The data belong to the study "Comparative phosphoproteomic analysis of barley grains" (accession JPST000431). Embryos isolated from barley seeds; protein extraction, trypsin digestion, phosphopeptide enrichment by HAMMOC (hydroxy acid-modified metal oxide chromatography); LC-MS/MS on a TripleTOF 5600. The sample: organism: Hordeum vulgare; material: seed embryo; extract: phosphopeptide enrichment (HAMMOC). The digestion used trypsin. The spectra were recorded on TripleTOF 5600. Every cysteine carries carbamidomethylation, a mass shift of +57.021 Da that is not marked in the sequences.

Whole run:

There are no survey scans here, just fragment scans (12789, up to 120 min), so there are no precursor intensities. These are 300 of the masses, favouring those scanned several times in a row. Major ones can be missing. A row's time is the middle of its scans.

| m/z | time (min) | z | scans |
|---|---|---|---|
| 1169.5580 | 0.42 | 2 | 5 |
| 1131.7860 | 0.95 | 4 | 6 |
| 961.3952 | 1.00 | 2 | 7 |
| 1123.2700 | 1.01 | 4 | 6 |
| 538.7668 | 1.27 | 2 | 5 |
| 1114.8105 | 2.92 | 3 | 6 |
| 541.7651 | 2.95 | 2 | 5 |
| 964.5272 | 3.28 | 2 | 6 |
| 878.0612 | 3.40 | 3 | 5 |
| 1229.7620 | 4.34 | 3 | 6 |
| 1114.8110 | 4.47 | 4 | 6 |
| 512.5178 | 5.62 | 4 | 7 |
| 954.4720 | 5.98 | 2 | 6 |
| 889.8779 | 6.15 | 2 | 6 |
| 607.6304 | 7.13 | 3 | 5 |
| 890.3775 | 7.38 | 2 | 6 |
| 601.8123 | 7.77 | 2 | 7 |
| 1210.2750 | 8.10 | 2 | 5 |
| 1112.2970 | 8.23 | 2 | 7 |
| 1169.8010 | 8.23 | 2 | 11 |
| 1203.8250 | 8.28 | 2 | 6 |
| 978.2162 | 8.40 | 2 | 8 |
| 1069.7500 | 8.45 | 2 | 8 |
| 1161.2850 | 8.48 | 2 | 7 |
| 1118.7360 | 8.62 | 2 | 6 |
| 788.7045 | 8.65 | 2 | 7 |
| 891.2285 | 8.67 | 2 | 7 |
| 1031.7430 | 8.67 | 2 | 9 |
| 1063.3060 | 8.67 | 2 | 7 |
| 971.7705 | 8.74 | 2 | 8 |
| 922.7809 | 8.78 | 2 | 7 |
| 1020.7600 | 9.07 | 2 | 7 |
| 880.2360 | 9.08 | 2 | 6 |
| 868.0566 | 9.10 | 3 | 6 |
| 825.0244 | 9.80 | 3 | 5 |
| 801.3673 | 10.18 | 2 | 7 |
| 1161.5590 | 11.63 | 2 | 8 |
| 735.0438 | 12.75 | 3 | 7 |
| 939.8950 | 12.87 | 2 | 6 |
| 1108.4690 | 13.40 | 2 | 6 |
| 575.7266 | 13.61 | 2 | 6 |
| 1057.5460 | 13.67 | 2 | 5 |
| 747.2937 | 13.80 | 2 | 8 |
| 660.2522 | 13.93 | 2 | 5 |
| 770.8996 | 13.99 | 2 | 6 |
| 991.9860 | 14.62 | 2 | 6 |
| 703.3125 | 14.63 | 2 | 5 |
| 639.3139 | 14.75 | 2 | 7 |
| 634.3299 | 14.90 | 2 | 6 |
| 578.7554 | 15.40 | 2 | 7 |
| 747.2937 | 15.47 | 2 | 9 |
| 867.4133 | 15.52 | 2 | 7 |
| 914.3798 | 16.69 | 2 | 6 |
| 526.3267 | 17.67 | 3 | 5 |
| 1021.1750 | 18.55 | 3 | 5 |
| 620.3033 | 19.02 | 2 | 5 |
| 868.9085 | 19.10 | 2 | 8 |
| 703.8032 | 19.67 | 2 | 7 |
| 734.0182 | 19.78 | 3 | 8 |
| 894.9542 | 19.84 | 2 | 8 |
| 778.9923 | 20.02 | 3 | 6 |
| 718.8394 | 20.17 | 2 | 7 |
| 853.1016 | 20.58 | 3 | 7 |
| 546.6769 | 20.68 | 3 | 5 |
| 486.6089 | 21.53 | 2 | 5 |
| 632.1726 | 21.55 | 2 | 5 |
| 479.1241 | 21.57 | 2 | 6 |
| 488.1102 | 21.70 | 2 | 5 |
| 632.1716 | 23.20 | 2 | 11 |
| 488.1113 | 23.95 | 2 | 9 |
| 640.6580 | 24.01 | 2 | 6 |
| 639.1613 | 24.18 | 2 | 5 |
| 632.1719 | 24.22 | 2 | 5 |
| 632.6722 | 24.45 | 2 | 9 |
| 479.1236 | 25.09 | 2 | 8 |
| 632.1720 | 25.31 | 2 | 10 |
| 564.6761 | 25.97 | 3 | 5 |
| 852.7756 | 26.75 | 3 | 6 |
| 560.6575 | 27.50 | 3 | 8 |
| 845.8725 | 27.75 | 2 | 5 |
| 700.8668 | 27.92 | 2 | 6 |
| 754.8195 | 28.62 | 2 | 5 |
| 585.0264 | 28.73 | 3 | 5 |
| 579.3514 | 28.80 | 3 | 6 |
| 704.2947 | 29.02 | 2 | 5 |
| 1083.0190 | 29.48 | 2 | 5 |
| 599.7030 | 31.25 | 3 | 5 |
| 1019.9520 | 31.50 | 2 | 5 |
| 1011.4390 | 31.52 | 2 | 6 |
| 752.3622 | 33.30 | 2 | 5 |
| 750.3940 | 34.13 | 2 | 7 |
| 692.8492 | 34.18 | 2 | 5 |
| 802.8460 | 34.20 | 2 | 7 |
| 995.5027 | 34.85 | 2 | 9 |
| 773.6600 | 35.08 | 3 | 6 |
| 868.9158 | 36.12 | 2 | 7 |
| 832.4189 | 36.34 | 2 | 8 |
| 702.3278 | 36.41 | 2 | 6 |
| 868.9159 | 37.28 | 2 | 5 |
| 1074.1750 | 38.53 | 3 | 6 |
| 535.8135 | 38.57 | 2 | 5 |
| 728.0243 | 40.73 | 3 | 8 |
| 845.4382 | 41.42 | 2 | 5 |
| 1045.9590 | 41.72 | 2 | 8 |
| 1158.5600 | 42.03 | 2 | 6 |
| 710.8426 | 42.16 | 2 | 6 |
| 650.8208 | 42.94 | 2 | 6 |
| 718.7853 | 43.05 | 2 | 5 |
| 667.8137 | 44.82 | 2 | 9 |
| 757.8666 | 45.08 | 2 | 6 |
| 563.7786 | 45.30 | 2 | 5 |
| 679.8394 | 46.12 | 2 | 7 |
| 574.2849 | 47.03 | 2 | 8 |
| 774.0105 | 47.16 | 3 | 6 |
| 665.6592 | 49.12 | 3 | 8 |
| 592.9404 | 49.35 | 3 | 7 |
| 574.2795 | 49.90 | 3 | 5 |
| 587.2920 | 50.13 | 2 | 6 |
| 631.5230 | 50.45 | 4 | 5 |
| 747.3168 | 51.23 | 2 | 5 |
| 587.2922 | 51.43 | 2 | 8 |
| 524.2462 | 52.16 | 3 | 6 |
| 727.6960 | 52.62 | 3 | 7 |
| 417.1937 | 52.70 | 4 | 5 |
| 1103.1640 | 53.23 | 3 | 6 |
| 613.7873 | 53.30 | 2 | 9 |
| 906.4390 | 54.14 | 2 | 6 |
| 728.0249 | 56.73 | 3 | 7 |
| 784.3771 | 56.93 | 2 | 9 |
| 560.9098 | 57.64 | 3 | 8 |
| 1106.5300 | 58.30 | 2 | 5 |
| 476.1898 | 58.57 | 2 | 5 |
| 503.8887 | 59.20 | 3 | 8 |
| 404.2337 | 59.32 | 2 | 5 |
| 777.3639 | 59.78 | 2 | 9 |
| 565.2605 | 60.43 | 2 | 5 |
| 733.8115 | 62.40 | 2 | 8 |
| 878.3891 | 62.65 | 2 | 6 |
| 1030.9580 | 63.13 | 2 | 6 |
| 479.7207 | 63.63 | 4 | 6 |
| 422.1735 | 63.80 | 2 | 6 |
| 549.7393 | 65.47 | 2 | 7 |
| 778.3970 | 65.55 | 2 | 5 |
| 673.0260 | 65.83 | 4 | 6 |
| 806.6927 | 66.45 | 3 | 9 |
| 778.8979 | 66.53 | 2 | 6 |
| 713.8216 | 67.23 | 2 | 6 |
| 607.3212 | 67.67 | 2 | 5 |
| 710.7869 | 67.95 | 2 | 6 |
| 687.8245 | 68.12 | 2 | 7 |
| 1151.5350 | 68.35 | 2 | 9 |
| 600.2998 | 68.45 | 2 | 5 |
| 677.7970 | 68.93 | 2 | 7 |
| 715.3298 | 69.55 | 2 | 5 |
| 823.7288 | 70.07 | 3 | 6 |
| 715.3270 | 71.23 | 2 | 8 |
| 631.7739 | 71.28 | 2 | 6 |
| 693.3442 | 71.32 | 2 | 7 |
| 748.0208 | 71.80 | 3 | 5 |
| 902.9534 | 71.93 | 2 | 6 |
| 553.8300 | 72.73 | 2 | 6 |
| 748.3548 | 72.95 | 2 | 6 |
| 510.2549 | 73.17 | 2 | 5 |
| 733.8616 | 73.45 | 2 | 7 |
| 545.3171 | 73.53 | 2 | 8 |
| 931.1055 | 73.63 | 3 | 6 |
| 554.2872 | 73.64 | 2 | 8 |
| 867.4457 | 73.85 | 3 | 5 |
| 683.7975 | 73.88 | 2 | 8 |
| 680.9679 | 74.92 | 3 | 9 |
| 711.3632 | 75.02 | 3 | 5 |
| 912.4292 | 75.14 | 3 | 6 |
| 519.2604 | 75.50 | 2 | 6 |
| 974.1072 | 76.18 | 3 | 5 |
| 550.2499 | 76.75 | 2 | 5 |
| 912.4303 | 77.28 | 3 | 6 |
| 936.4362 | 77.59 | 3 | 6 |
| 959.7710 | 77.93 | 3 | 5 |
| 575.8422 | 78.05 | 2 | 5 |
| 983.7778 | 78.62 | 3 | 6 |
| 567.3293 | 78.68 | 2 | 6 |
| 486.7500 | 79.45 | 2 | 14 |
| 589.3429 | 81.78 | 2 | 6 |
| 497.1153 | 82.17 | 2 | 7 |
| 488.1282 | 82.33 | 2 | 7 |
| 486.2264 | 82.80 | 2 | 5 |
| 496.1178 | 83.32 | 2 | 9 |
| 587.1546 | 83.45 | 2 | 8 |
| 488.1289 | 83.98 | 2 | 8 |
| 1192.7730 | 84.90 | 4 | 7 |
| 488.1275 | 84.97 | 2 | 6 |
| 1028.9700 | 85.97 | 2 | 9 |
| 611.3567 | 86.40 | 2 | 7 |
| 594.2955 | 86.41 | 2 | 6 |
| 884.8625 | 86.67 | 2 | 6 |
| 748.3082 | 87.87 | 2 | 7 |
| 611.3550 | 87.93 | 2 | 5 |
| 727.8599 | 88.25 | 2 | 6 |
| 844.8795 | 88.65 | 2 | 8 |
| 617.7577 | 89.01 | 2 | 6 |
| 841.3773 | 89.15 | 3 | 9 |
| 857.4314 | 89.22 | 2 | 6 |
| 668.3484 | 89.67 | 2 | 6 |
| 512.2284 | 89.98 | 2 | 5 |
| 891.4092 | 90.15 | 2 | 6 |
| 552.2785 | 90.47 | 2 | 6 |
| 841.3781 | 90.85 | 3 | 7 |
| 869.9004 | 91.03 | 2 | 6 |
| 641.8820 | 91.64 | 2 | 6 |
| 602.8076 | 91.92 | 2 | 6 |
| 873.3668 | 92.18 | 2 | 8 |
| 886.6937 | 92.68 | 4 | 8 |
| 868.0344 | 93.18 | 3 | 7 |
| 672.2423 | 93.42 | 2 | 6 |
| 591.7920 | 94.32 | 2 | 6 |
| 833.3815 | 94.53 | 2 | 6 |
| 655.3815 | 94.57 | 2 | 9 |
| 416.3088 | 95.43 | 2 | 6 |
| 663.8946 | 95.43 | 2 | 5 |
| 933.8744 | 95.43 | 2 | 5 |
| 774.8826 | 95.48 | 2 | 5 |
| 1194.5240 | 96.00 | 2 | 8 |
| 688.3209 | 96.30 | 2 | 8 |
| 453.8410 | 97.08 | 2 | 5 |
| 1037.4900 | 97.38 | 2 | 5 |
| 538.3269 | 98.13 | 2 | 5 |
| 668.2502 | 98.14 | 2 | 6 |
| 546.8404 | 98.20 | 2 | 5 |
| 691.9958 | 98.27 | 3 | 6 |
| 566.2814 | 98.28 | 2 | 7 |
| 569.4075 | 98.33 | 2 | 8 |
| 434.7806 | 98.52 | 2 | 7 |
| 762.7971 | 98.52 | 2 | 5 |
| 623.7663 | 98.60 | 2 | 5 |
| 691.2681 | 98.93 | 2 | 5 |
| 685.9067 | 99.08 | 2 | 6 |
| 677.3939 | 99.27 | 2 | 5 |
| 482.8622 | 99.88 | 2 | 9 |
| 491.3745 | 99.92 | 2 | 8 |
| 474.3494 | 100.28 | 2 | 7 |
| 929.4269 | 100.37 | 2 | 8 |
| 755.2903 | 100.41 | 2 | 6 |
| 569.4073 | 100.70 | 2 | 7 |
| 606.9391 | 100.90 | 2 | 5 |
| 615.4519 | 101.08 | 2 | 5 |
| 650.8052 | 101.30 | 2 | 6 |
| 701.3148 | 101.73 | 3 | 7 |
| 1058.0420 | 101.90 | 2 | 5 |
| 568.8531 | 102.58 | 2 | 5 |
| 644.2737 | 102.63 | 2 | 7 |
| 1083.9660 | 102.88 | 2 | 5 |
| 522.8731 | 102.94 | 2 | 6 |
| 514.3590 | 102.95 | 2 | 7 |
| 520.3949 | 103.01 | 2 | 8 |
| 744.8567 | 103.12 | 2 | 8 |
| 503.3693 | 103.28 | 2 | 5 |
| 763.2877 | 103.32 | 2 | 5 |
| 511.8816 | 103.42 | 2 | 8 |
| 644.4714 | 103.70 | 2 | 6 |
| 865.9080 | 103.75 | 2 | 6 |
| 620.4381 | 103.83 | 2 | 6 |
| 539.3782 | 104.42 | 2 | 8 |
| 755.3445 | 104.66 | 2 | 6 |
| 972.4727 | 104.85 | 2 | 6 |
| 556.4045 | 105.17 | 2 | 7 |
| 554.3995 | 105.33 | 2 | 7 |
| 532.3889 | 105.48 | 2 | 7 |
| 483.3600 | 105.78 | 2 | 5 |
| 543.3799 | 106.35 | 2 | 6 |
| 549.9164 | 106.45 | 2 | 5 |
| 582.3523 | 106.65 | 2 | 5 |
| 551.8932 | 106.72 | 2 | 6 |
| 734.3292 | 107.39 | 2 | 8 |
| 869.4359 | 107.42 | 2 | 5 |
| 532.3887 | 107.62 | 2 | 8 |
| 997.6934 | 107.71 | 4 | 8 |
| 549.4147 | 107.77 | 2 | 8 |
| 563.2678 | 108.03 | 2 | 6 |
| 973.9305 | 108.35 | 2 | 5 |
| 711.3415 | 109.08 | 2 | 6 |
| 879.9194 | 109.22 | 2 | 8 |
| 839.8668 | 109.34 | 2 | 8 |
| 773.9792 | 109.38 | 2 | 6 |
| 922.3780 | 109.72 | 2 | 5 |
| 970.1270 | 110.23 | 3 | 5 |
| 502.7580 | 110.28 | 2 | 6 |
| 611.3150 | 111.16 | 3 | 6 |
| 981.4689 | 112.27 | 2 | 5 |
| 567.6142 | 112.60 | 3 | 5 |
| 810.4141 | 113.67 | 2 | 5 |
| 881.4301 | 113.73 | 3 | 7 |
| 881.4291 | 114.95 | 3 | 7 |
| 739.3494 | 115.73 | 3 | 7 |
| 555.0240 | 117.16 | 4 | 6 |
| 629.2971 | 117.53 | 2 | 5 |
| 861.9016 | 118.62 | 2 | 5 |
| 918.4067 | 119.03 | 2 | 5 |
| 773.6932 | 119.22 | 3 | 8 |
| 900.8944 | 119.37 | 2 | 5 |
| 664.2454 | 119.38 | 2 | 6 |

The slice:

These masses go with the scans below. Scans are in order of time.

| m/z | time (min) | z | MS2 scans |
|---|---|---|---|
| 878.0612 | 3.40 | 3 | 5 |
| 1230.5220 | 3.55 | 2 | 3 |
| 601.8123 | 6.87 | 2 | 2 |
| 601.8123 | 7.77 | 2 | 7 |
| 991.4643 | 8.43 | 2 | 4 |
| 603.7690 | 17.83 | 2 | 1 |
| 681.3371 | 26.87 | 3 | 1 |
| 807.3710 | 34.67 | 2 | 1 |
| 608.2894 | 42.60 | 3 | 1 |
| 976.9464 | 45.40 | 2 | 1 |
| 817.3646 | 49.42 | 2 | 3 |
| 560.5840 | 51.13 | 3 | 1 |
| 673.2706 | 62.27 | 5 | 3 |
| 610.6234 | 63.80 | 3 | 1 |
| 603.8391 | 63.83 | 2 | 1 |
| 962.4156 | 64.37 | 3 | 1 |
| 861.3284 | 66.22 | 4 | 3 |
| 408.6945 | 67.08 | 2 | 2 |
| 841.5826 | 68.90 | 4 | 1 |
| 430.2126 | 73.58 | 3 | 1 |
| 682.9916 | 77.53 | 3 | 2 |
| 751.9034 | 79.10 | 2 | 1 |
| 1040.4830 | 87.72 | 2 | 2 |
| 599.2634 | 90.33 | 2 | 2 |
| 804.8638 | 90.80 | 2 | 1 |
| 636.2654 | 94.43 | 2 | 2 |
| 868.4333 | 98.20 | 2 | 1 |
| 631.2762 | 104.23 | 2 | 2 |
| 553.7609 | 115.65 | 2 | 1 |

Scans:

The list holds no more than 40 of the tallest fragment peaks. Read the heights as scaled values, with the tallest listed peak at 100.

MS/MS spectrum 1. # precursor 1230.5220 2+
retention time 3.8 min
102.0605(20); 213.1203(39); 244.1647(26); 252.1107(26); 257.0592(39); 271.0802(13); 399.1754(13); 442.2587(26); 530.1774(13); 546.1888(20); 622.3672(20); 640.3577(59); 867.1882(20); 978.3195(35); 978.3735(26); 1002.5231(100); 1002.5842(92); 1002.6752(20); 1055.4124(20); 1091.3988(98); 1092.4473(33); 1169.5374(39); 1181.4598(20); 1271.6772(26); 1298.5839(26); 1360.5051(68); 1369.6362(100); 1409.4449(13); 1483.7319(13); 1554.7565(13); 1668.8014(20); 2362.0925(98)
Rank 1: SEESDDEDAIAES[Phospho]PPPAPTPTPK
Est. probability: 0.75
Alternatives: SEESDDEDAIAESPPPAPT[Phospho]PTPK - 0.15
The peaks do not settle the modification site.
Peak identities, assuming the first:
m/z 244.1647: y2
m/z 442.2587: y4
m/z 530.1774: b5-H2O
m/z 622.3672: y6-H2O
m/z 640.3577: y6
m/z 978.3195: b9
m/z 1091.3988: b10
m/z 1169.5374: y11
m/z 1271.6772: y13-H3PO4
m/z 1298.5839: y12
m/z 1360.5051: b13-H3PO4
m/z 1369.6362: y13
m/z 1668.8014: y16

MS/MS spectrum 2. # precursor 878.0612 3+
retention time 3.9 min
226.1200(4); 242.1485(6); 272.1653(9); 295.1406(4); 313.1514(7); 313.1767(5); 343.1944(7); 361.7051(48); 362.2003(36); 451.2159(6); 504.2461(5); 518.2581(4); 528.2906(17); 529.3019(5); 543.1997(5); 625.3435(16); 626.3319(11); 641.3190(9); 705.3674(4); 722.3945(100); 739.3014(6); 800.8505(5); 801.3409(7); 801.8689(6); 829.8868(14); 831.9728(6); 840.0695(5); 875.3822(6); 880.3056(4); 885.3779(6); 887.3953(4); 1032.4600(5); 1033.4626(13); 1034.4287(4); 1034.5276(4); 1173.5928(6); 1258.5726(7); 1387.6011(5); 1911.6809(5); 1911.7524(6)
Rank 1: IQTPQDSDFPQSSS[Phospho]PSQPPPQQR
Est. probability: 0.65
Alternatives: IQTPQDSDFPQSS[Phospho]SPSQPPPQQR - 0.15; IQTPQDSDFPQS[Phospho]SSPSQPPPQQR - 0.05
The peaks do not settle the modification site.
Peak identities, assuming the first:
m/z 226.1200: int PQ
m/z 242.1485: b2
m/z 295.1406: int PQS-H2O
m/z 313.1514: int PQS
m/z 313.1767: y5++
m/z 343.1944: b3
m/z 361.7051: y6++
m/z 528.2906: y4
m/z 543.1997: int PQDSD
m/z 625.3435: y5
m/z 705.3674: y6-NH3
m/z 722.3945: y6
m/z 800.8505: y14++
m/z 885.3779: b8
m/z 1032.4600: b9
m/z 1034.5276: y9

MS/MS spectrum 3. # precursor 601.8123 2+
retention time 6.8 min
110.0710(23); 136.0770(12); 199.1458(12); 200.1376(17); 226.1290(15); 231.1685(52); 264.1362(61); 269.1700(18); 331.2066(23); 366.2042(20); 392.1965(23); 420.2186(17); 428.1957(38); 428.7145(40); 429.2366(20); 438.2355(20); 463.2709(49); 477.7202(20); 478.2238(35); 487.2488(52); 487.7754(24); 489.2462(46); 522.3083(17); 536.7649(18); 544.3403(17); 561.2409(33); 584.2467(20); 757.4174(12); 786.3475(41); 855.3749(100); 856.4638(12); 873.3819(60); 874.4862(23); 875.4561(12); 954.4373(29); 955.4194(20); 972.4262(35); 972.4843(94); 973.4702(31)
Rank 1: KAS[Phospho]PPPQSVVL
Est. probability: 0.99
Alternatives: nothing close
Peak identities:
m/z 200.1376: b2
m/z 231.1685: y2
m/z 420.2186: int PPPQ
m/z 477.7202: b9-H2O++
m/z 561.2409: b5
m/z 786.3475: b7
m/z 855.3749: b8-H2O
m/z 873.3819: b8
m/z 954.4373: b9-H2O
m/z 955.4194: b9-NH3

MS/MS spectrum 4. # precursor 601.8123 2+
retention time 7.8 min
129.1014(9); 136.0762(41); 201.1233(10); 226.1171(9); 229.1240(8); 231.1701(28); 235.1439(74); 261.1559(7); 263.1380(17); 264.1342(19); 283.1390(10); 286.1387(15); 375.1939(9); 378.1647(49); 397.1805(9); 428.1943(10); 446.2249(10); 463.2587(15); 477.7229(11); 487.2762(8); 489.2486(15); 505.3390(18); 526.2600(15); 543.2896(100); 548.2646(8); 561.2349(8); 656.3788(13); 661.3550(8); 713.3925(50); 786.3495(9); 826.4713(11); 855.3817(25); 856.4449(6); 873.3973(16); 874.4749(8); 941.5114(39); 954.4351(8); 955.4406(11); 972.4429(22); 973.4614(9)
The same precursor as scan 3. The peaks in common include scan 3's b5, b7, b8 and y2.
Rank 1: KAS[Phospho]PPPQSVVL
Est. probability: 0.99
Alternatives: nothing close
Peak identities:
m/z 231.1701: y2
m/z 428.1943: b8-H2O++
m/z 463.2587: b5-H3PO4
m/z 477.7229: b9-H2O++
m/z 487.2762: b10-H3PO4++
m/z 561.2349: b5
m/z 786.3495: b7
m/z 855.3817: b8-H2O
m/z 873.3973: b8
m/z 874.4749: b9-H3PO4
m/z 954.4351: b9-H2O
m/z 955.4406: b9-NH3
m/z 972.4429: b9

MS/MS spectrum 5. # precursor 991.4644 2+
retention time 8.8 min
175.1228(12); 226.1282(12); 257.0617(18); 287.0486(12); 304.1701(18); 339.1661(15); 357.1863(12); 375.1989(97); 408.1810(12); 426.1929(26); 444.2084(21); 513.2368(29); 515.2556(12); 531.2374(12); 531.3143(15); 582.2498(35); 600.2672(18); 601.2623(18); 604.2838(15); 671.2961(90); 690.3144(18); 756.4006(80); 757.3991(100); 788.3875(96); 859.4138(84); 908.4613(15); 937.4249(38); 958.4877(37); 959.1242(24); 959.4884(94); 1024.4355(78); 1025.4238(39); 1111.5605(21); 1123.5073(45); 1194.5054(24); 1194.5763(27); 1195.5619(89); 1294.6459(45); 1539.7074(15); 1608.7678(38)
Rank 1: [Acetyl]-AAATSSSAVAVST[Phospho]PQGVAER
Est. probability: 0.80
Alternatives: [Acetyl]-AAATSSSAVAVS[Phospho]TPQGVAER - 0.05
The peaks do not settle the modification site.
Peak identities, assuming the first:
m/z 339.1661: b4-H2O
m/z 357.1863: y3-H2O
m/z 375.1989: y3
m/z 426.1929: b5-H2O
m/z 444.2084: b5
m/z 513.2368: b6-H2O
m/z 531.2374: b6
m/z 600.2672: b7-H2O
m/z 671.2961: b8-H2O
m/z 756.4006: y7
m/z 788.3875: b9
m/z 859.4138: b10
m/z 937.4249: y8
m/z 958.4877: b11
m/z 1024.4355: y9
m/z 1123.5073: y10

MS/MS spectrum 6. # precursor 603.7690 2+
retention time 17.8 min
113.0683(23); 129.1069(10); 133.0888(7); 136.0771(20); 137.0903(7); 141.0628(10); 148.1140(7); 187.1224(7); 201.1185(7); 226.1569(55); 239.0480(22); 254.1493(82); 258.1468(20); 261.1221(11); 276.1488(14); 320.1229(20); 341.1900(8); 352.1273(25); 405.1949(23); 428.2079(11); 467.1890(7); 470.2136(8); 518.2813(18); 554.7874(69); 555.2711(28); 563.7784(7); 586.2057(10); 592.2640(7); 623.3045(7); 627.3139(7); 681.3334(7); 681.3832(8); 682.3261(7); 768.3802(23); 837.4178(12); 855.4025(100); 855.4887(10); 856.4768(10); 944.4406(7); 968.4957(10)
Rank 1: S[Phospho]AISSYIEEK
Est. probability: 0.99
Alternatives: nothing close
Peak identities:
m/z 136.0771: imm Y
m/z 254.1493: b3-H3PO4
m/z 258.1468: y2-H2O
m/z 352.1273: b3
m/z 405.1949: y3
m/z 428.2079: y7++
m/z 518.2813: y4
m/z 554.7874: precursor-H3PO4++
m/z 681.3334: y5
m/z 768.3802: y6
m/z 855.4025: y7
m/z 968.4957: y8

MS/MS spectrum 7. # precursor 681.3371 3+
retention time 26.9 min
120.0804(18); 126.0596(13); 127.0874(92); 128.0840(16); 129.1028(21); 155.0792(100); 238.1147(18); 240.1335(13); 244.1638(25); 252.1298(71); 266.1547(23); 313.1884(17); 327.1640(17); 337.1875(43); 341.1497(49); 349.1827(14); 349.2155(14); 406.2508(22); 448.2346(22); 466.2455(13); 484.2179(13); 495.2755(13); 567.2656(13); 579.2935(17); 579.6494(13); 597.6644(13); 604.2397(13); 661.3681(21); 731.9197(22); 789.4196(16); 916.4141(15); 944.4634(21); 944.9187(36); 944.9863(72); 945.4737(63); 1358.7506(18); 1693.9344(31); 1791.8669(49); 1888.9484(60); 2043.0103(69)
Rank 1: GPPPPAAPSAPLFSTDKS[Phospho]PK
Est. probability: 0.80
Alternatives: GPPPPAAPSAPLFS[Phospho]TDKSPK - 0.05; none of these - 0.15
The peaks do not settle the modification site.
Peak identities, assuming the first:
m/z 120.0804: imm F
m/z 127.0874: a2
m/z 155.0792: b2
m/z 240.1335: int PAA
m/z 244.1638: y2
m/z 252.1298: b3
m/z 313.1884: y3-H3PO4
m/z 327.1640: int AAPS
m/z 349.1827: b4
m/z 944.4634: y18++

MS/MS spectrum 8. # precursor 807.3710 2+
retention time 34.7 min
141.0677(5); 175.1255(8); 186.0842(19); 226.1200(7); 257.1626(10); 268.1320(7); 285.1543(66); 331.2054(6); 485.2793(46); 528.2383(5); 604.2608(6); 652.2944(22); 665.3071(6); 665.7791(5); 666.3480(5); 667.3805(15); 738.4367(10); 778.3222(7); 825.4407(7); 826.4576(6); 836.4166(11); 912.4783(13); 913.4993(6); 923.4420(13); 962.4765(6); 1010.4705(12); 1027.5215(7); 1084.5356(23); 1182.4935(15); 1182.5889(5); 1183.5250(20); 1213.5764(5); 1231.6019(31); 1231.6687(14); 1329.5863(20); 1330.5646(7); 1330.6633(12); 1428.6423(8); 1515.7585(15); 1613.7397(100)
Rank 1: NAVFGDSSALS[Phospho]PGGVR
Est. probability: 0.98
Alternatives: nothing close
Peak identities:
m/z 186.0842: b2
m/z 257.1626: a3
m/z 268.1320: b3-NH3
m/z 285.1543: b3
m/z 331.2054: y3
m/z 485.2793: y5
m/z 604.2608: b6
m/z 652.2944: y6
m/z 665.3071: y13++
m/z 667.3805: y7-H3PO4
m/z 738.4367: y8-H3PO4
m/z 778.3222: b8
m/z 825.4407: y9-H3PO4
m/z 836.4166: y8
m/z 912.4783: y10-H3PO4
m/z 923.4420: y9
m/z 962.4765: b10
m/z 1010.4705: y10
m/z 1027.5215: y11-H3PO4
m/z 1084.5356: y12-H3PO4
m/z 1182.4935: y12
m/z 1231.6019: y13-H3PO4
m/z 1329.5863: y13
m/z 1330.6633: y14-H3PO4
m/z 1428.6423: y14

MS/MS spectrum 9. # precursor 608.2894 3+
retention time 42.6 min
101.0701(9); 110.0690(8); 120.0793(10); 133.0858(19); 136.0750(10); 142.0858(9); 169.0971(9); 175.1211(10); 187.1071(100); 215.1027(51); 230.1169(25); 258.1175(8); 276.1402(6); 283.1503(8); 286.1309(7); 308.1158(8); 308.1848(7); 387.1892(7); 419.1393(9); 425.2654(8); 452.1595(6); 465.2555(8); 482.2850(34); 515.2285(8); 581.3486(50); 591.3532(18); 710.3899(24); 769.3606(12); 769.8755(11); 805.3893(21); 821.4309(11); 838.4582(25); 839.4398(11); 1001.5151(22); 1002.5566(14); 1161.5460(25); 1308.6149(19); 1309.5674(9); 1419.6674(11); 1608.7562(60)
Rank 1: DVATQFCYQEVGHLR
Est. probability: 0.99
Alternatives: nothing close
Peak identities:
m/z 101.0701: imm Q
m/z 110.0690: imm H
m/z 120.0793: imm F
m/z 136.0750: imm Y
m/z 175.1211: y1
m/z 187.1071: a2
m/z 215.1027: b2
m/z 387.1892: b4
m/z 425.2654: y3
m/z 452.1595: int CYQ
m/z 465.2555: y4-NH3
m/z 482.2850: y4
m/z 581.3486: y5
m/z 710.3899: y6
m/z 769.3606: y12++
m/z 821.4309: y7-NH3
m/z 838.4582: y7
m/z 1001.5151: y8
m/z 1161.5460: y9
m/z 1308.6149: y10
m/z 1419.6674: y11-NH3
m/z 1608.7562: y13

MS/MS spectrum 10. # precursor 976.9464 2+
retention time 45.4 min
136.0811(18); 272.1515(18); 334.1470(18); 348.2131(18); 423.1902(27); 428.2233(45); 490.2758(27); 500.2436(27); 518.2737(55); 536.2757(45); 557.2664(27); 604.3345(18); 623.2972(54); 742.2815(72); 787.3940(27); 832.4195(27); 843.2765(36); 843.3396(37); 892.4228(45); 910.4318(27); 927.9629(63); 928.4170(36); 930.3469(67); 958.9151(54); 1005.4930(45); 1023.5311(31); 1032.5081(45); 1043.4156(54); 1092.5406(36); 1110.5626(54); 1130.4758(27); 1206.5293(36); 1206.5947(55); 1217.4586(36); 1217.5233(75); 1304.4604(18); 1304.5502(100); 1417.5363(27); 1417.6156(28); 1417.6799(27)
Rank 1: AISTYLSSSLSTSESPS[Phospho]R
Est. probability: 0.60
Alternatives: AISTYLSSSLSTSES[Phospho]PSR - 0.35
The peaks do not settle the modification site.
Peak identities, assuming the first:
m/z 428.2233: y4-H3PO4
m/z 536.2757: b5
m/z 557.2664: y5-H3PO4
m/z 742.2815: y6
m/z 843.3396: y7
m/z 892.4228: y17-H3PO4++
m/z 927.9629: precursor-H3PO4++
m/z 930.3469: y8
m/z 1023.5311: b10
m/z 1032.5081: y10-H3PO4
m/z 1092.5406: b11-H2O
m/z 1110.5626: b11
m/z 1130.4758: y10
m/z 1217.5233: y11
m/z 1304.5502: y12
m/z 1417.6156: y13

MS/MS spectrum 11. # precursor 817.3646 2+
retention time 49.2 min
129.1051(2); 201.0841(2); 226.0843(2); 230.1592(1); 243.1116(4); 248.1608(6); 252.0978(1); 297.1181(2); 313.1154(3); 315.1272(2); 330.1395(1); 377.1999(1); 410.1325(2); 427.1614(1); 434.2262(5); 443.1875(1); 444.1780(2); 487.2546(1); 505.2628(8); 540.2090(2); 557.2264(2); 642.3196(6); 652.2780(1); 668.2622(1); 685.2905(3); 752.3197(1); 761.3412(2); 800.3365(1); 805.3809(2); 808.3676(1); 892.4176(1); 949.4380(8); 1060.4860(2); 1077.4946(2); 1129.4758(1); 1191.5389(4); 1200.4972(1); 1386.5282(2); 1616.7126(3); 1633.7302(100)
Rank 1: [Acetyl]-ASNQNQGSYHAGETK
Est. probability: 0.99
Alternatives: nothing close
Peak identities:
m/z 201.0841: b2
m/z 248.1608: y2
m/z 297.1181: b3-H2O
m/z 315.1272: b3
m/z 330.1395: int SNQ
m/z 377.1999: y3
m/z 434.2262: y4
m/z 443.1875: b4
m/z 487.2546: y5-H2O
m/z 505.2628: y5
m/z 540.2090: b5-NH3
m/z 557.2264: b5
m/z 642.3196: y6
m/z 668.2622: b6-NH3
m/z 685.2905: b6
m/z 752.3197: y14-NH3++
m/z 805.3809: y7
m/z 808.3676: precursor-H2O++
m/z 892.4176: y8
m/z 949.4380: y9
m/z 1060.4860: y10-NH3
m/z 1077.4946: y10
m/z 1129.4758: b10
m/z 1191.5389: y11
m/z 1200.4972: b11

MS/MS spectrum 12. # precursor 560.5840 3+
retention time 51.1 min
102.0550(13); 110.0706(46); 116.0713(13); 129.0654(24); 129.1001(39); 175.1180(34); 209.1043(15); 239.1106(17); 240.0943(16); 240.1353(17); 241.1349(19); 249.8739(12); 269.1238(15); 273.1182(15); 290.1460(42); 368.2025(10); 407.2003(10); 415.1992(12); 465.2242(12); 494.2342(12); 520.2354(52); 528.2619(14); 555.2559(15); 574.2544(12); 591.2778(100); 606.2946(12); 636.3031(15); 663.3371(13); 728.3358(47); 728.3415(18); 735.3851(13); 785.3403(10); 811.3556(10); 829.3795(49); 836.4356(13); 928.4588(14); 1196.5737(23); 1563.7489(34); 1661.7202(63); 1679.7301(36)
Rank 1: EQKGS[Phospho]AAVTHATEDR
Est. probability: 0.99
Alternatives: nothing close
Peak identities:
m/z 102.0550: a1
m/z 110.0706: imm H
m/z 175.1180: y1
m/z 209.1043: int HA
m/z 240.0943: b2-H2O
m/z 273.1182: y2-NH3
m/z 290.1460: y2
m/z 415.1992: y7++
m/z 520.2354: y4
m/z 574.2544: y5-NH3
m/z 591.2778: y5
m/z 728.3358: y6
m/z 811.3556: y7-H2O
m/z 829.3795: y7
m/z 928.4588: y8
m/z 1196.5737: y12-H3PO4

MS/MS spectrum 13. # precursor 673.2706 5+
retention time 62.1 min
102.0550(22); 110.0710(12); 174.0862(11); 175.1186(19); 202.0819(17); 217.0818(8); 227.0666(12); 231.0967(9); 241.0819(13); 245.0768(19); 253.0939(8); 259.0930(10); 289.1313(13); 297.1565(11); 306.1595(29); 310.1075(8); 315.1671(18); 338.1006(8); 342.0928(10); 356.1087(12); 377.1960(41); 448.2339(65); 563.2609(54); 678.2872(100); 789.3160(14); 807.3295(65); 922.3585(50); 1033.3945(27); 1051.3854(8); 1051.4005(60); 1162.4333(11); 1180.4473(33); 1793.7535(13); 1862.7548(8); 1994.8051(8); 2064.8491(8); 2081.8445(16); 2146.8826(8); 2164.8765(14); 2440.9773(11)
Rank 1: NSIAGHGHDHDHGQDTGGSNSTEEDEDDAAMR
Est. probability: 0.90
Alternatives: nothing close
Peak identities:
m/z 102.0550: imm E
m/z 110.0710: imm H
m/z 174.0862: a2
m/z 175.1186: y1
m/z 202.0819: b2
m/z 217.0818: int DT
m/z 227.0666: int ED-H2O
m/z 231.0967: int TE
m/z 241.0819: int EE-H2O
m/z 245.0768: int ED
m/z 253.0939: int HD
m/z 259.0930: int EE
m/z 289.1313: y2-NH3
m/z 297.1565: b3-H2O
m/z 306.1595: y2
m/z 315.1671: b3
m/z 377.1960: y3
m/z 448.2339: y4
m/z 563.2609: y5
m/z 678.2872: y6
m/z 789.3160: y7-H2O
m/z 807.3295: y7
m/z 922.3585: y8
m/z 1033.3945: y9-H2O
m/z 1051.4005: y9
m/z 1162.4333: y10-H2O
m/z 1180.4473: y10
m/z 1862.7548: b19-H2O
m/z 1994.8051: b20
m/z 2081.8445: b21
m/z 2164.8765: b22-H2O
m/z 2440.9773: b24

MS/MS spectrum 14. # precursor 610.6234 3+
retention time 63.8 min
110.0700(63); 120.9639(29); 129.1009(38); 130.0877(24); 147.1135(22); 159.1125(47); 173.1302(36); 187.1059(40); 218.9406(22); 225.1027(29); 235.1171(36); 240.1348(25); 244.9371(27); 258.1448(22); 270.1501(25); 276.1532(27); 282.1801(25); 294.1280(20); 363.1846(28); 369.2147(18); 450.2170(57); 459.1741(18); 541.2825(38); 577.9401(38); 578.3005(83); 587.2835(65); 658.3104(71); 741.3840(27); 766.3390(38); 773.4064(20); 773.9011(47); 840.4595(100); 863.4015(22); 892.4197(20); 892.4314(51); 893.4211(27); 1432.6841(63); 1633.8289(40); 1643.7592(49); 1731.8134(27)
Rank 1: VSLSVERS[Phospho]PHAHSSEK
Est. probability: 0.50
Alternatives: VSLS[Phospho]VERSPHAHSSEK - 0.45
The peaks do not settle the modification site.
Peak identities, assuming the first:
m/z 110.0700: imm H
m/z 129.1009: y1-H2O
m/z 130.0877: y1-NH3
m/z 147.1135: y1
m/z 159.1125: a2
m/z 187.1059: b2
m/z 235.1171: int PH
m/z 258.1448: y2-H2O
m/z 276.1532: y2
m/z 282.1801: b3-H2O
m/z 363.1846: y3
m/z 369.2147: b4-H2O
m/z 450.2170: y4
m/z 587.2835: y5
m/z 658.3104: y6
m/z 773.4064: y14-H3PO4++
m/z 840.4595: b8-H3PO4
m/z 892.4314: y8
m/z 1432.6841: y13-H3PO4
m/z 1643.7592: y14

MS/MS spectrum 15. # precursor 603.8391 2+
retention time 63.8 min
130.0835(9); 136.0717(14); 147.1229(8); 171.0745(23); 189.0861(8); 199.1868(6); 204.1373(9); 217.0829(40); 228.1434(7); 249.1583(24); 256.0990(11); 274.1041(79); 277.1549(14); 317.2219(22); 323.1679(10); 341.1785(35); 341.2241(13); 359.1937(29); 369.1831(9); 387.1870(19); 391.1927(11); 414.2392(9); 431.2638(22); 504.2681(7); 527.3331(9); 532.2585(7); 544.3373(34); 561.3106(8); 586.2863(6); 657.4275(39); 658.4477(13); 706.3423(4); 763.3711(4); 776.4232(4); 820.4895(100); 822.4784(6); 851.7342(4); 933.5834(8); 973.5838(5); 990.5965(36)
Rank 1: TDGIYIINLGK
Est. probability: 0.99
Alternatives: nothing close
Peak identities:
m/z 189.0861: a2
m/z 204.1373: y2
m/z 217.0829: b2
m/z 249.1583: int IY-CO
m/z 274.1041: b3
m/z 277.1549: int IY
m/z 317.2219: y3
m/z 359.1937: a4
m/z 369.1831: b4-H2O
m/z 387.1870: b4
m/z 414.2392: y4-NH3
m/z 431.2638: y4
m/z 544.3373: y5
m/z 657.4275: y6
m/z 776.4232: b7
m/z 820.4895: y7
m/z 933.5834: y8
m/z 973.5838: y9-NH3
m/z 990.5965: y9

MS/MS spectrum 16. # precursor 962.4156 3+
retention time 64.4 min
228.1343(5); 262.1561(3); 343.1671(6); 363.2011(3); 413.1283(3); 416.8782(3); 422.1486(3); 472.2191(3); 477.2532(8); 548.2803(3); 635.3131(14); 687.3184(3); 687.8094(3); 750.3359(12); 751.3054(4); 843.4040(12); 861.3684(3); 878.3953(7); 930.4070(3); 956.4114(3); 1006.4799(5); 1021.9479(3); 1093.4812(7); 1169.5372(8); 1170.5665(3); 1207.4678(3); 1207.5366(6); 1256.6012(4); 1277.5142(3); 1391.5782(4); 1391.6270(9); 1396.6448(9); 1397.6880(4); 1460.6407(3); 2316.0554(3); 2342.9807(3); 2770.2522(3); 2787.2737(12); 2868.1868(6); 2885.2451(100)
Rank 1: LNDEASGRPTQSAS[Phospho]PSNSQQDSANTSR
Est. probability: 0.95
Alternatives: nothing close
Peak identities:
m/z 228.1343: b2
m/z 262.1561: y2
m/z 343.1671: b3
m/z 363.2011: y3
m/z 548.2803: y5
m/z 635.3131: y6
m/z 687.3184: y13-H2O++
m/z 687.8094: y13-NH3++
m/z 750.3359: y7
m/z 843.4040: b8
m/z 861.3684: y8-NH3
m/z 878.3953: y8
m/z 956.4114: precursor-H2O+++
m/z 1093.4812: y10
m/z 1169.5372: b11
m/z 1207.5366: y11
m/z 1256.6012: b12
m/z 1277.5142: y12-NH3
m/z 1391.6270: y13
m/z 1396.6448: b14-H3PO4
m/z 1460.6407: y14-H3PO4
m/z 2316.0554: y23-H3PO4
m/z 2342.9807: y22
m/z 2885.2451: precursor

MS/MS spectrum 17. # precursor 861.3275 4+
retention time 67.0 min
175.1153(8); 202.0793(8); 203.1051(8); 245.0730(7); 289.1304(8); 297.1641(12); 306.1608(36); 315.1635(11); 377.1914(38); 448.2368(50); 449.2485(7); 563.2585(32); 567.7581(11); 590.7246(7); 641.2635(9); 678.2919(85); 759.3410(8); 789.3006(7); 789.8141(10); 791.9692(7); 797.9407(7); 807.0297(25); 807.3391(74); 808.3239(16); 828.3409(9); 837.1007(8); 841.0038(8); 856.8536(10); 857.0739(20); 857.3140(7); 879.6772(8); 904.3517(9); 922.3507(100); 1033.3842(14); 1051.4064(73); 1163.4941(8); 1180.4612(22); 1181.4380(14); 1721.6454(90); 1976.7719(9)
Rank 1: NSIAGHGHDHDHGQDTGGS[Phospho]NSTEEDEDDAAMR
Est. probability: 0.30
Alternatives: NSIAGHGHDHDHGQDTGGSNS[Phospho]TEEDEDDAAMR - 0.30; NSIAGHGHDHDHGQDT[Phospho]GGSNSTEEDEDDAAMR - 0.15; NSIAGHGHDHDHGQDTGGSNST[Phospho]EEDEDDAAMR - 0.05; none of these - 0.20
The peaks do not settle the modification site.
Peak identities, assuming the first:
m/z 202.0793: b2
m/z 289.1304: y2-NH3
m/z 306.1608: y2
m/z 315.1635: b3
m/z 377.1914: y3
m/z 448.2368: y4
m/z 563.2585: y5
m/z 590.7246: y10++
m/z 678.2919: y6
m/z 789.8141: b15++
m/z 807.3391: y7
m/z 857.0739: precursor-NH3++++
m/z 904.3517: y8-H2O
m/z 922.3507: y8
m/z 1033.3842: y9-H2O
m/z 1051.4064: y9
m/z 1180.4612: y10
m/z 1721.6454: precursor++
m/z 1976.7719: b20-H3PO4

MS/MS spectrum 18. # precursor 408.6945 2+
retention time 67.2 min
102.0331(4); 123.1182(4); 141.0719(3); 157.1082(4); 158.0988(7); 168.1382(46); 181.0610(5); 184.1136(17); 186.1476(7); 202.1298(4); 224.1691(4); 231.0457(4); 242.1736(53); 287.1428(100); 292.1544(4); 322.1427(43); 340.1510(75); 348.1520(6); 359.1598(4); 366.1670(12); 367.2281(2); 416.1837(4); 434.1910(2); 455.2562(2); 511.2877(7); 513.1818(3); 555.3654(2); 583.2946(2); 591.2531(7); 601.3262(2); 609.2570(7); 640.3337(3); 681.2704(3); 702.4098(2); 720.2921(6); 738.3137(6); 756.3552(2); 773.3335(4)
Rank 1: unassigned

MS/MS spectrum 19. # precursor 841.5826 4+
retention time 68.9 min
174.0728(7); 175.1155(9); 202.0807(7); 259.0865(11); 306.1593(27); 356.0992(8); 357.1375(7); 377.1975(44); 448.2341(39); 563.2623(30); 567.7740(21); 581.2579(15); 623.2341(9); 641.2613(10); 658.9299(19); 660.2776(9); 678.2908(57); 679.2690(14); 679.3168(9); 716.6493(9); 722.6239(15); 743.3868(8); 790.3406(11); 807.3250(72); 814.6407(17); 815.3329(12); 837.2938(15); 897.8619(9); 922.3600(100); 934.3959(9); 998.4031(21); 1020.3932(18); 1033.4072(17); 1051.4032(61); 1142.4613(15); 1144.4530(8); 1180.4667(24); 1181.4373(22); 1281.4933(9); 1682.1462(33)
Rank 1: N[Deamidated]SIAGHGHDHDHGQDTGGSNSTEEDEDDAAMR
Est. probability: 0.35
Alternatives: NSIAGHGHDHDHGQ[Deamidated]DTGGSNSTEEDEDDAAMR - 0.15; NSIAGHGHDHDHGQDTGGSN[Deamidated]STEEDEDDAAMR - 0.05; none of these - 0.45
The peaks do not settle the modification site.
Peak identities, assuming the first:
m/z 202.0807: int SN
m/z 306.1593: y2
m/z 377.1975: y3
m/z 448.2341: y4
m/z 563.2623: y5
m/z 660.2776: y6-H2O
m/z 678.2908: y6
m/z 807.3250: y7
m/z 897.8619: b18++
m/z 922.3600: y8
m/z 998.4031: b20++
m/z 1051.4032: y9
m/z 1142.4613: b11
m/z 1281.4933: y11

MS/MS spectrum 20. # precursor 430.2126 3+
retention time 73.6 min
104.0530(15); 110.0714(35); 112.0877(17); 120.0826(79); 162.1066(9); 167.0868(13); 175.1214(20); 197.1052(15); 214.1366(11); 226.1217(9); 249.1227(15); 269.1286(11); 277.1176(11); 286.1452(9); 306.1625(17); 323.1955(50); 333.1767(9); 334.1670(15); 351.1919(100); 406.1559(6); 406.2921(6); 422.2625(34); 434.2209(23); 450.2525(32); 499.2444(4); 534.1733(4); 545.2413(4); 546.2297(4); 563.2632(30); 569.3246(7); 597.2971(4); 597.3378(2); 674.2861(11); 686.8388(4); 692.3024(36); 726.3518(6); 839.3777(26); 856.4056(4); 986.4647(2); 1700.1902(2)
Rank 1: RGHVFEEMQR
Est. probability: 0.99
Alternatives: nothing close
Peak identities:
m/z 104.0530: imm M
m/z 110.0714: imm H
m/z 112.0877: imm R-NH3
m/z 120.0826: imm F
m/z 175.1214: y1
m/z 197.1052: b2-NH3
m/z 249.1227: int FE-CO
m/z 277.1176: int FE
m/z 323.1955: a3
m/z 333.1767: b3-H2O
m/z 334.1670: b3-NH3
m/z 351.1919: b3
m/z 422.2625: a4
m/z 434.2209: y3
m/z 450.2525: b4
m/z 545.2413: y4-H2O
m/z 546.2297: y4-NH3
m/z 563.2632: y4
m/z 597.3378: b5
m/z 674.2861: y5-H2O
m/z 692.3024: y5
m/z 839.3777: y6
m/z 986.4647: b8

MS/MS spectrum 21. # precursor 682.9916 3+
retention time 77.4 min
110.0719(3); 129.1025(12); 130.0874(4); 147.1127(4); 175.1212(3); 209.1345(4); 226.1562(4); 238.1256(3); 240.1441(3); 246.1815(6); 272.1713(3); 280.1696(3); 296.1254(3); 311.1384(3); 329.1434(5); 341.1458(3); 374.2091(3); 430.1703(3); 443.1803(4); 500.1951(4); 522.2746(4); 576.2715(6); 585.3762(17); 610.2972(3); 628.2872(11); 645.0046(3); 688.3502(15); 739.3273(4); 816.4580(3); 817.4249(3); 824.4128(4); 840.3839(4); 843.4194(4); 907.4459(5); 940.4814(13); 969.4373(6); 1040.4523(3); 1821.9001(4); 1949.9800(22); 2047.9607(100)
Rank 1: KPSEDAPVT[Phospho]PEKPSEEVK
Est. probability: 0.90
Alternatives: nothing close
Peak identities:
m/z 129.1025: y1-H2O
m/z 130.0874: y1-NH3
m/z 147.1127: y1
m/z 226.1562: b2
m/z 246.1815: y2
m/z 628.2872: b6
m/z 688.3502: y6
m/z 824.4128: b8
m/z 907.4459: b9-H3PO4

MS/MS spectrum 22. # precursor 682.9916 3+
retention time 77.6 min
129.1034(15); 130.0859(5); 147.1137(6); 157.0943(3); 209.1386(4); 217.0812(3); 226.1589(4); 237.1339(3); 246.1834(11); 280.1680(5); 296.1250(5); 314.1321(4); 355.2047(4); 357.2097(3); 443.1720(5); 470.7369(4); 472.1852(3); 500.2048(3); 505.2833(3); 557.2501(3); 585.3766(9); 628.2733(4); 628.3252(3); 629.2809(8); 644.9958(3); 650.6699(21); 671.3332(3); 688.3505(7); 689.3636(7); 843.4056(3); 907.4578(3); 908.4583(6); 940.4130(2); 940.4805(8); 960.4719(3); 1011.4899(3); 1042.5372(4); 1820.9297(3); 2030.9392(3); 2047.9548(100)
Same precursor as scan 21 and at about the same time. Recurring here: that scan's b2, y1, y2 and y6.
Rank 1: KPSEDAPVT[Phospho]PEKPSEEVK
Est. probability: 0.90
Alternatives: nothing close
Peak identities:
m/z 129.1034: y1-H2O
m/z 130.0859: y1-NH3
m/z 147.1137: y1
m/z 157.0943: b3++
m/z 226.1589: b2
m/z 246.1834: y2
m/z 357.2097: y3-H2O
m/z 557.2501: b5
m/z 671.3332: y6-NH3
m/z 688.3505: y6
m/z 907.4578: b9-H3PO4
m/z 1042.5372: y9

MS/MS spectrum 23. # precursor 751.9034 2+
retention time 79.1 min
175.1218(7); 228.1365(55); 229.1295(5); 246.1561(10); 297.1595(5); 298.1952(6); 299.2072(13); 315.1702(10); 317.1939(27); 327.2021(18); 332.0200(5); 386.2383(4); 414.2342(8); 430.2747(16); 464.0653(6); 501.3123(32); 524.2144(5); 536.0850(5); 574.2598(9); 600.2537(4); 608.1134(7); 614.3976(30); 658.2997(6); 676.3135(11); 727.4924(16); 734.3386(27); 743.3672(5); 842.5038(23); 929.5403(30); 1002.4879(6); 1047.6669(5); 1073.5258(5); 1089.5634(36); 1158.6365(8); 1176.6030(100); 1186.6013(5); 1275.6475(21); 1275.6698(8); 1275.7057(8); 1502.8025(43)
Rank 1: GAVVSCSDILALAAR
Est. probability: 0.95
Alternatives: nothing close
Peak identities:
m/z 175.1218: y1
m/z 228.1365: b3
m/z 229.1295: y2-NH3
m/z 246.1561: y2
m/z 299.2072: a4
m/z 317.1939: y3
m/z 327.2021: b4
m/z 386.2383: a5
m/z 414.2342: b5
m/z 430.2747: y4
m/z 501.3123: y5
m/z 574.2598: b6
m/z 614.3976: y6
m/z 727.4924: y7
m/z 842.5038: y8
m/z 929.5403: y9
m/z 1002.4879: b10
m/z 1073.5258: b11
m/z 1089.5634: y10
m/z 1176.6030: y11
m/z 1186.6013: b12
m/z 1275.6698: y12
m/z 1502.8025: precursor

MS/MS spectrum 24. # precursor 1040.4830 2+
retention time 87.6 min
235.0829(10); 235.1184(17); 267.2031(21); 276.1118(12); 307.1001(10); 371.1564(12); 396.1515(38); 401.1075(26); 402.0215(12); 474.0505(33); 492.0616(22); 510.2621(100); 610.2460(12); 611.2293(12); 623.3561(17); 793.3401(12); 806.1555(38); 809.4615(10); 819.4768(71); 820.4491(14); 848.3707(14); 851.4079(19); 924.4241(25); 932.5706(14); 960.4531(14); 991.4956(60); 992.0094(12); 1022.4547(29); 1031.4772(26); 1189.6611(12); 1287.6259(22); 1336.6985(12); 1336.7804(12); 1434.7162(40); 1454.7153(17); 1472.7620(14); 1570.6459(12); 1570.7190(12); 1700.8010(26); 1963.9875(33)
Rank 1: GGDDTSIFSTS[Phospho]LPVLPHEK
Est. probability: 0.60
Alternatives: GGDDTSIFS[Phospho]TSLPVLPHEK - 0.15; GGDDTSIFST[Phospho]SLPVLPHEK - 0.15
The peaks do not settle the modification site.
Peak identities, assuming the first:
m/z 235.1184: int PH
m/z 510.2621: y4
m/z 623.3561: y5
m/z 793.3401: b8
m/z 819.4768: y7
m/z 932.5706: y8
m/z 991.4956: precursor-H3PO4++
m/z 1031.4772: precursor-H2O++
m/z 1189.6611: y11-H3PO4
m/z 1287.6259: y11
m/z 1434.7162: y12
m/z 1472.7620: b15-H3PO4
m/z 1570.7190: b15

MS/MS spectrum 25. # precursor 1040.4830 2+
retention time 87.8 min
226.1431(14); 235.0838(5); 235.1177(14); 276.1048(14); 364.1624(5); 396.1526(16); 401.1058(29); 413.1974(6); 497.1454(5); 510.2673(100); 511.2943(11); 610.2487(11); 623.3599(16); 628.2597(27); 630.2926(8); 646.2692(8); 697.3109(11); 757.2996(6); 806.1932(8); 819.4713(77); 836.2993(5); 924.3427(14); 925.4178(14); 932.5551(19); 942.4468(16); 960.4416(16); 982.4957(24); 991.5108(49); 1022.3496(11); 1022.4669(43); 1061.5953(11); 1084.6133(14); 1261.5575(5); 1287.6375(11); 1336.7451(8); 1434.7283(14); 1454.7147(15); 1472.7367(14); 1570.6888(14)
Rank 1: GGDDTSIFSTS[Phospho]LPVLPHEK
Est. probability: 0.45
Alternatives: GGDDTSIFS[Phospho]TSLPVLPHEK - 0.30; GGDDTSIFST[Phospho]SLPVLPHEK - 0.15
The peaks do not settle the modification site.
Peak identities, assuming the first:
m/z 235.1177: int PH
m/z 364.1624: int PHE
m/z 510.2673: y4
m/z 623.3599: y5
m/z 628.2597: b7-H2O
m/z 646.2692: b7
m/z 819.4713: y7
m/z 932.5551: y8
m/z 991.5108: precursor-H3PO4++
m/z 1287.6375: y11
m/z 1336.7451: y12-H3PO4
m/z 1434.7283: y12
m/z 1472.7367: b15-H3PO4
m/z 1570.6888: b15

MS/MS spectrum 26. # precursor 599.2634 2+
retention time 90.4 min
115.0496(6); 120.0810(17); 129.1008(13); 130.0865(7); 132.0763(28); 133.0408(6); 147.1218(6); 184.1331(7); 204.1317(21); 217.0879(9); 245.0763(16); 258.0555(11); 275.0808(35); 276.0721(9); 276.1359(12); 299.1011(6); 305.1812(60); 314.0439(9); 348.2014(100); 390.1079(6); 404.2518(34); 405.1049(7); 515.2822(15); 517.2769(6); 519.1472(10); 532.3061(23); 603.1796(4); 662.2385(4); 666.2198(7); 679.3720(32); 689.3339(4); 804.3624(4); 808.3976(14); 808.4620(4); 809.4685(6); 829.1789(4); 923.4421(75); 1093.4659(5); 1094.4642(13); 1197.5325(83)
Rank 1: NCDEFQVTGK
Est. probability: 0.99
Alternatives: nothing close
Peak identities:
m/z 120.0810: imm F
m/z 129.1008: y1-H2O
m/z 130.0865: y1-NH3
m/z 133.0408: imm C(cam)
m/z 204.1317: y2
m/z 245.0763: int DE
m/z 258.0555: b2-NH3
m/z 275.0808: b2
m/z 305.1812: y3
m/z 390.1079: b3
m/z 404.2518: y4
m/z 405.1049: int CDE
m/z 515.2822: y5-NH3
m/z 519.1472: b4
m/z 532.3061: y5
m/z 666.2198: b5
m/z 679.3720: y6
m/z 923.4421: y8

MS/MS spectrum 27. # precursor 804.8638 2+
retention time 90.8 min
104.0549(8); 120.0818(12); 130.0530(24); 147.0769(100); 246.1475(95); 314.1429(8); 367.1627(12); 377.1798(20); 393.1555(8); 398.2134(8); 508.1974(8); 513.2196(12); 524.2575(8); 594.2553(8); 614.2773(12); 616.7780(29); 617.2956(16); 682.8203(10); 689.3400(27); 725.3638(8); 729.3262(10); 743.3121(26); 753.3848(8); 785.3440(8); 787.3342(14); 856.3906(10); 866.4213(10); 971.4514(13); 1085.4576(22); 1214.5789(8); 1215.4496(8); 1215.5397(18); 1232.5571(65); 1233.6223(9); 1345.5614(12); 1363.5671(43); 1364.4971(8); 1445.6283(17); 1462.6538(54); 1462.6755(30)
Rank 1: DPTAQTELDNFMVQ
Est. probability: 0.80
Alternatives: DPTAQTEIDNFMVQ - 0.20
The I/L forms fit the peaks equally well.
Peak identities, assuming the first:
m/z 104.0549: imm M
m/z 120.0818: imm F
m/z 147.0769: y1
m/z 246.1475: y2
m/z 367.1627: b4-H2O
m/z 377.1798: y3
m/z 524.2575: y4
m/z 614.2773: b6
m/z 743.3121: b7
m/z 856.3906: b8
m/z 866.4213: y7
m/z 1085.4576: b10
m/z 1215.5397: b11-NH3
m/z 1232.5571: b11
m/z 1345.5614: b12-H2O
m/z 1363.5671: b12
m/z 1445.6283: b13-NH3
m/z 1462.6538: b13

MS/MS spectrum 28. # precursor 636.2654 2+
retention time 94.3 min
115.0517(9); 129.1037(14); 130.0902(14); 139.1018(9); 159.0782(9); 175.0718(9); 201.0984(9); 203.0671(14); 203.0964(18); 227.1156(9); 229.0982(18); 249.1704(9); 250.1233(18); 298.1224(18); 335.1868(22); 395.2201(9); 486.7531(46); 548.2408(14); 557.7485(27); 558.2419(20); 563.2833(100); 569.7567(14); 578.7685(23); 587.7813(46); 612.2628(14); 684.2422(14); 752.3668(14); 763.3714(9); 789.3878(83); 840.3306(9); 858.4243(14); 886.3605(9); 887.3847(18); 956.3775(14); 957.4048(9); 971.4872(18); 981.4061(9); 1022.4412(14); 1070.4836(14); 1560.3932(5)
Rank 1: SDLS[Phospho]PEPMSTK
Est. probability: 0.99
Alternatives: nothing close
Peak identities:
m/z 129.1037: y1-H2O
m/z 175.0718: a2
m/z 203.0671: b2
m/z 335.1868: y3
m/z 563.2833: y5
m/z 789.3878: y7
m/z 956.3775: y8
m/z 971.4872: y9-H3PO4

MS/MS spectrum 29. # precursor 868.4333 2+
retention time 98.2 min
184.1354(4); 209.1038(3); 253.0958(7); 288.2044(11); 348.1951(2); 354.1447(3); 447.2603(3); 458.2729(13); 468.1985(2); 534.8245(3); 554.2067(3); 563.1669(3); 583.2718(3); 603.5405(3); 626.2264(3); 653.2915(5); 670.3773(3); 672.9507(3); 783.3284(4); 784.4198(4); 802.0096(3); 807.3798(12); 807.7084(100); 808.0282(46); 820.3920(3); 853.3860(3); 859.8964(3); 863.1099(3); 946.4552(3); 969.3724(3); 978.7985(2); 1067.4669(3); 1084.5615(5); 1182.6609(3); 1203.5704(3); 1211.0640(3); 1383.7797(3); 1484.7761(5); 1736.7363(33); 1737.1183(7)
Rank 1: DHTAEVEAVTVHATQK
Est. probability: 0.90
Alternatives: nothing close
Peak identities:
m/z 253.0958: b2
m/z 354.1447: b3
m/z 447.2603: y4
m/z 653.2915: b6
m/z 1182.6609: y11

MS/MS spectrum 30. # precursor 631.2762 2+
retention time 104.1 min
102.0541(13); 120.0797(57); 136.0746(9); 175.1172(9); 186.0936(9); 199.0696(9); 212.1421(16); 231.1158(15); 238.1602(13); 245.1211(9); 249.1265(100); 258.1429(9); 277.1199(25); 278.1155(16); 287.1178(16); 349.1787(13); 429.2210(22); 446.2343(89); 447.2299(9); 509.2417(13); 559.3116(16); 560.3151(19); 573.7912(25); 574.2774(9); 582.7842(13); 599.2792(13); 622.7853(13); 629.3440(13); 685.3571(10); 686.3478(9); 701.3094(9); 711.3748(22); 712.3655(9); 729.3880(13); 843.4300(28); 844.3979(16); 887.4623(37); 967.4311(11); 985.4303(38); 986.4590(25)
Rank 1: FESAT[Phospho]SLPSSR
Est. probability: 0.65
Alternatives: FESATS[Phospho]LPSSR - 0.30
The peaks do not settle the modification site.
Peak identities, assuming the first:
m/z 102.0541: imm E
m/z 120.0797: imm F
m/z 175.1172: y1
m/z 245.1211: y2-NH3
m/z 249.1265: a2
m/z 277.1199: b2
m/z 349.1787: y3
m/z 446.2343: y4
m/z 559.3116: y5
m/z 729.3880: y7-H3PO4
m/z 887.4623: y9-H3PO4
m/z 967.4311: y9-H2O
m/z 985.4303: y9

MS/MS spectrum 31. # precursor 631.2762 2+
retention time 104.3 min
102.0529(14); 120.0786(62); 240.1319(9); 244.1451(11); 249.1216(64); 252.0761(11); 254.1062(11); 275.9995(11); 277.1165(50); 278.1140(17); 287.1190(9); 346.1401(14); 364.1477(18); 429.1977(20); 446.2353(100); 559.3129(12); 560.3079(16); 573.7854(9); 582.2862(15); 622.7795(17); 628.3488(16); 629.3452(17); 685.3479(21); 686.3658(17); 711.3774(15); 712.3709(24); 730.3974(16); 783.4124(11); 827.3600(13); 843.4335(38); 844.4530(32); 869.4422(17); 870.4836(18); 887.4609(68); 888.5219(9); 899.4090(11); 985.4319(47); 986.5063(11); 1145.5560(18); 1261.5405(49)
Rank 1: FESATS[Phospho]LPSSR
Est. probability: 0.80
Alternatives: FESAT[Phospho]SLPSSR - 0.15
The peaks do not settle the modification site.
Peak identities, assuming the first:
m/z 102.0529: imm E
m/z 120.0786: imm F
m/z 249.1216: a2
m/z 277.1165: b2
m/z 346.1401: b3-H2O
m/z 364.1477: b3
m/z 446.2353: y4
m/z 559.3129: y5
m/z 582.2862: precursor-H3PO4++
m/z 827.3600: y7
m/z 887.4609: y9-H3PO4
m/z 985.4319: y9
m/z 1261.5405: precursor

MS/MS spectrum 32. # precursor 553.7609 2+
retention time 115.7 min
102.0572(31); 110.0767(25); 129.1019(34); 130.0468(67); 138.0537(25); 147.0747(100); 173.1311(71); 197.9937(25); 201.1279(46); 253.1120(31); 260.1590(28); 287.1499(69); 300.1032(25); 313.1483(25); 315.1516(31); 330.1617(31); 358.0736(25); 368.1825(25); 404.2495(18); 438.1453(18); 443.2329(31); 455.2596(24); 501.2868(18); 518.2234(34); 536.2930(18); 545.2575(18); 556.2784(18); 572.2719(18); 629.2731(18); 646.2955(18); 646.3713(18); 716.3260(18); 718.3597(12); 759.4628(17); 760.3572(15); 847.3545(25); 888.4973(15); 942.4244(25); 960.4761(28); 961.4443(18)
Rank 1: SLEGMQSNIQ
Est. probability: 0.99
Alternatives: nothing close
Peak identities:
m/z 130.0468: y1-NH3
m/z 147.0747: y1
m/z 173.1311: a2
m/z 260.1590: y2
m/z 330.1617: b3
m/z 518.2234: b5
m/z 572.2719: y5-NH3
m/z 847.3545: b8
m/z 942.4244: b9-H2O

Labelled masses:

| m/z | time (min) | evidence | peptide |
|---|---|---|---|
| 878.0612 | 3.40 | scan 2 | IQTPQDSDFPQSSS[Phospho]PSQPPPQQR (site uncertain) |
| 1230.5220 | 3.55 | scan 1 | SEESDDEDAIAES[Phospho]PPPAPTPTPK (site uncertain) |
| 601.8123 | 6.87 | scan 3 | KAS[Phospho]PPPQSVVL |
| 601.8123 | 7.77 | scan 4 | KAS[Phospho]PPPQSVVL |
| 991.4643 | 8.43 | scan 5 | [Acetyl]-AAATSSSAVAVST[Phospho]PQGVAER (site uncertain) |
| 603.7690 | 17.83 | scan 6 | S[Phospho]AISSYIEEK |
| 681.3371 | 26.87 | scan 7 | GPPPPAAPSAPLFSTDKS[Phospho]PK (site uncertain) |
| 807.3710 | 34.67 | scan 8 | NAVFGDSSALS[Phospho]PGGVR |
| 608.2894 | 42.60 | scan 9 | DVATQFCYQEVGHLR |
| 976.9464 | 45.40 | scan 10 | AISTYLSSSLSTSESPS[Phospho]R (site uncertain) |
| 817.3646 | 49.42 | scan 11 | [Acetyl]-ASNQNQGSYHAGETK |
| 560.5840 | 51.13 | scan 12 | EQKGS[Phospho]AAVTHATEDR |
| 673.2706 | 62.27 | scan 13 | NSIAGHGHDHDHGQDTGGSNSTEEDEDDAAMR |
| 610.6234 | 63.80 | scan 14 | VSLSVERS[Phospho]PHAHSSEK (site uncertain) |
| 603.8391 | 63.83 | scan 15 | TDGIYIINLGK |
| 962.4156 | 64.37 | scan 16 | LNDEASGRPTQSAS[Phospho]PSNSQQDSANTSR |
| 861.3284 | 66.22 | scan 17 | NSIAGHGHDHDHGQDTGGS[Phospho]NSTEEDEDDAAMR (site uncertain) |
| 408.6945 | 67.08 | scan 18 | not assigned |
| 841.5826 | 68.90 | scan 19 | N[Deamidated]SIAGHGHDHDHGQDTGGSNSTEEDEDDAAMR (only a guess) |
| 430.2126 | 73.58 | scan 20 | RGHVFEEMQR |
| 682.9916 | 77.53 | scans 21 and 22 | KPSEDAPVT[Phospho]PEKPSEEVK |
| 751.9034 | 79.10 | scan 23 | GAVVSCSDILALAAR |
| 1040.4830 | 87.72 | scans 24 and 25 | GGDDTSIFSTS[Phospho]LPVLPHEK (site uncertain) |
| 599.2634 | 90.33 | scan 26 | NCDEFQVTGK |
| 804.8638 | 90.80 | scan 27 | DPTAQTELDNFMVQ (I or L uncertain) |
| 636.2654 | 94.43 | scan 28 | SDLS[Phospho]PEPMSTK |
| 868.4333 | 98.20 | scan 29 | DHTAEVEAVTVHATQK |
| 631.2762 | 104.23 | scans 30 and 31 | FESATS[Phospho]LPSSR (site uncertain) |
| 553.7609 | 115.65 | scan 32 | SLEGMQSNIQ |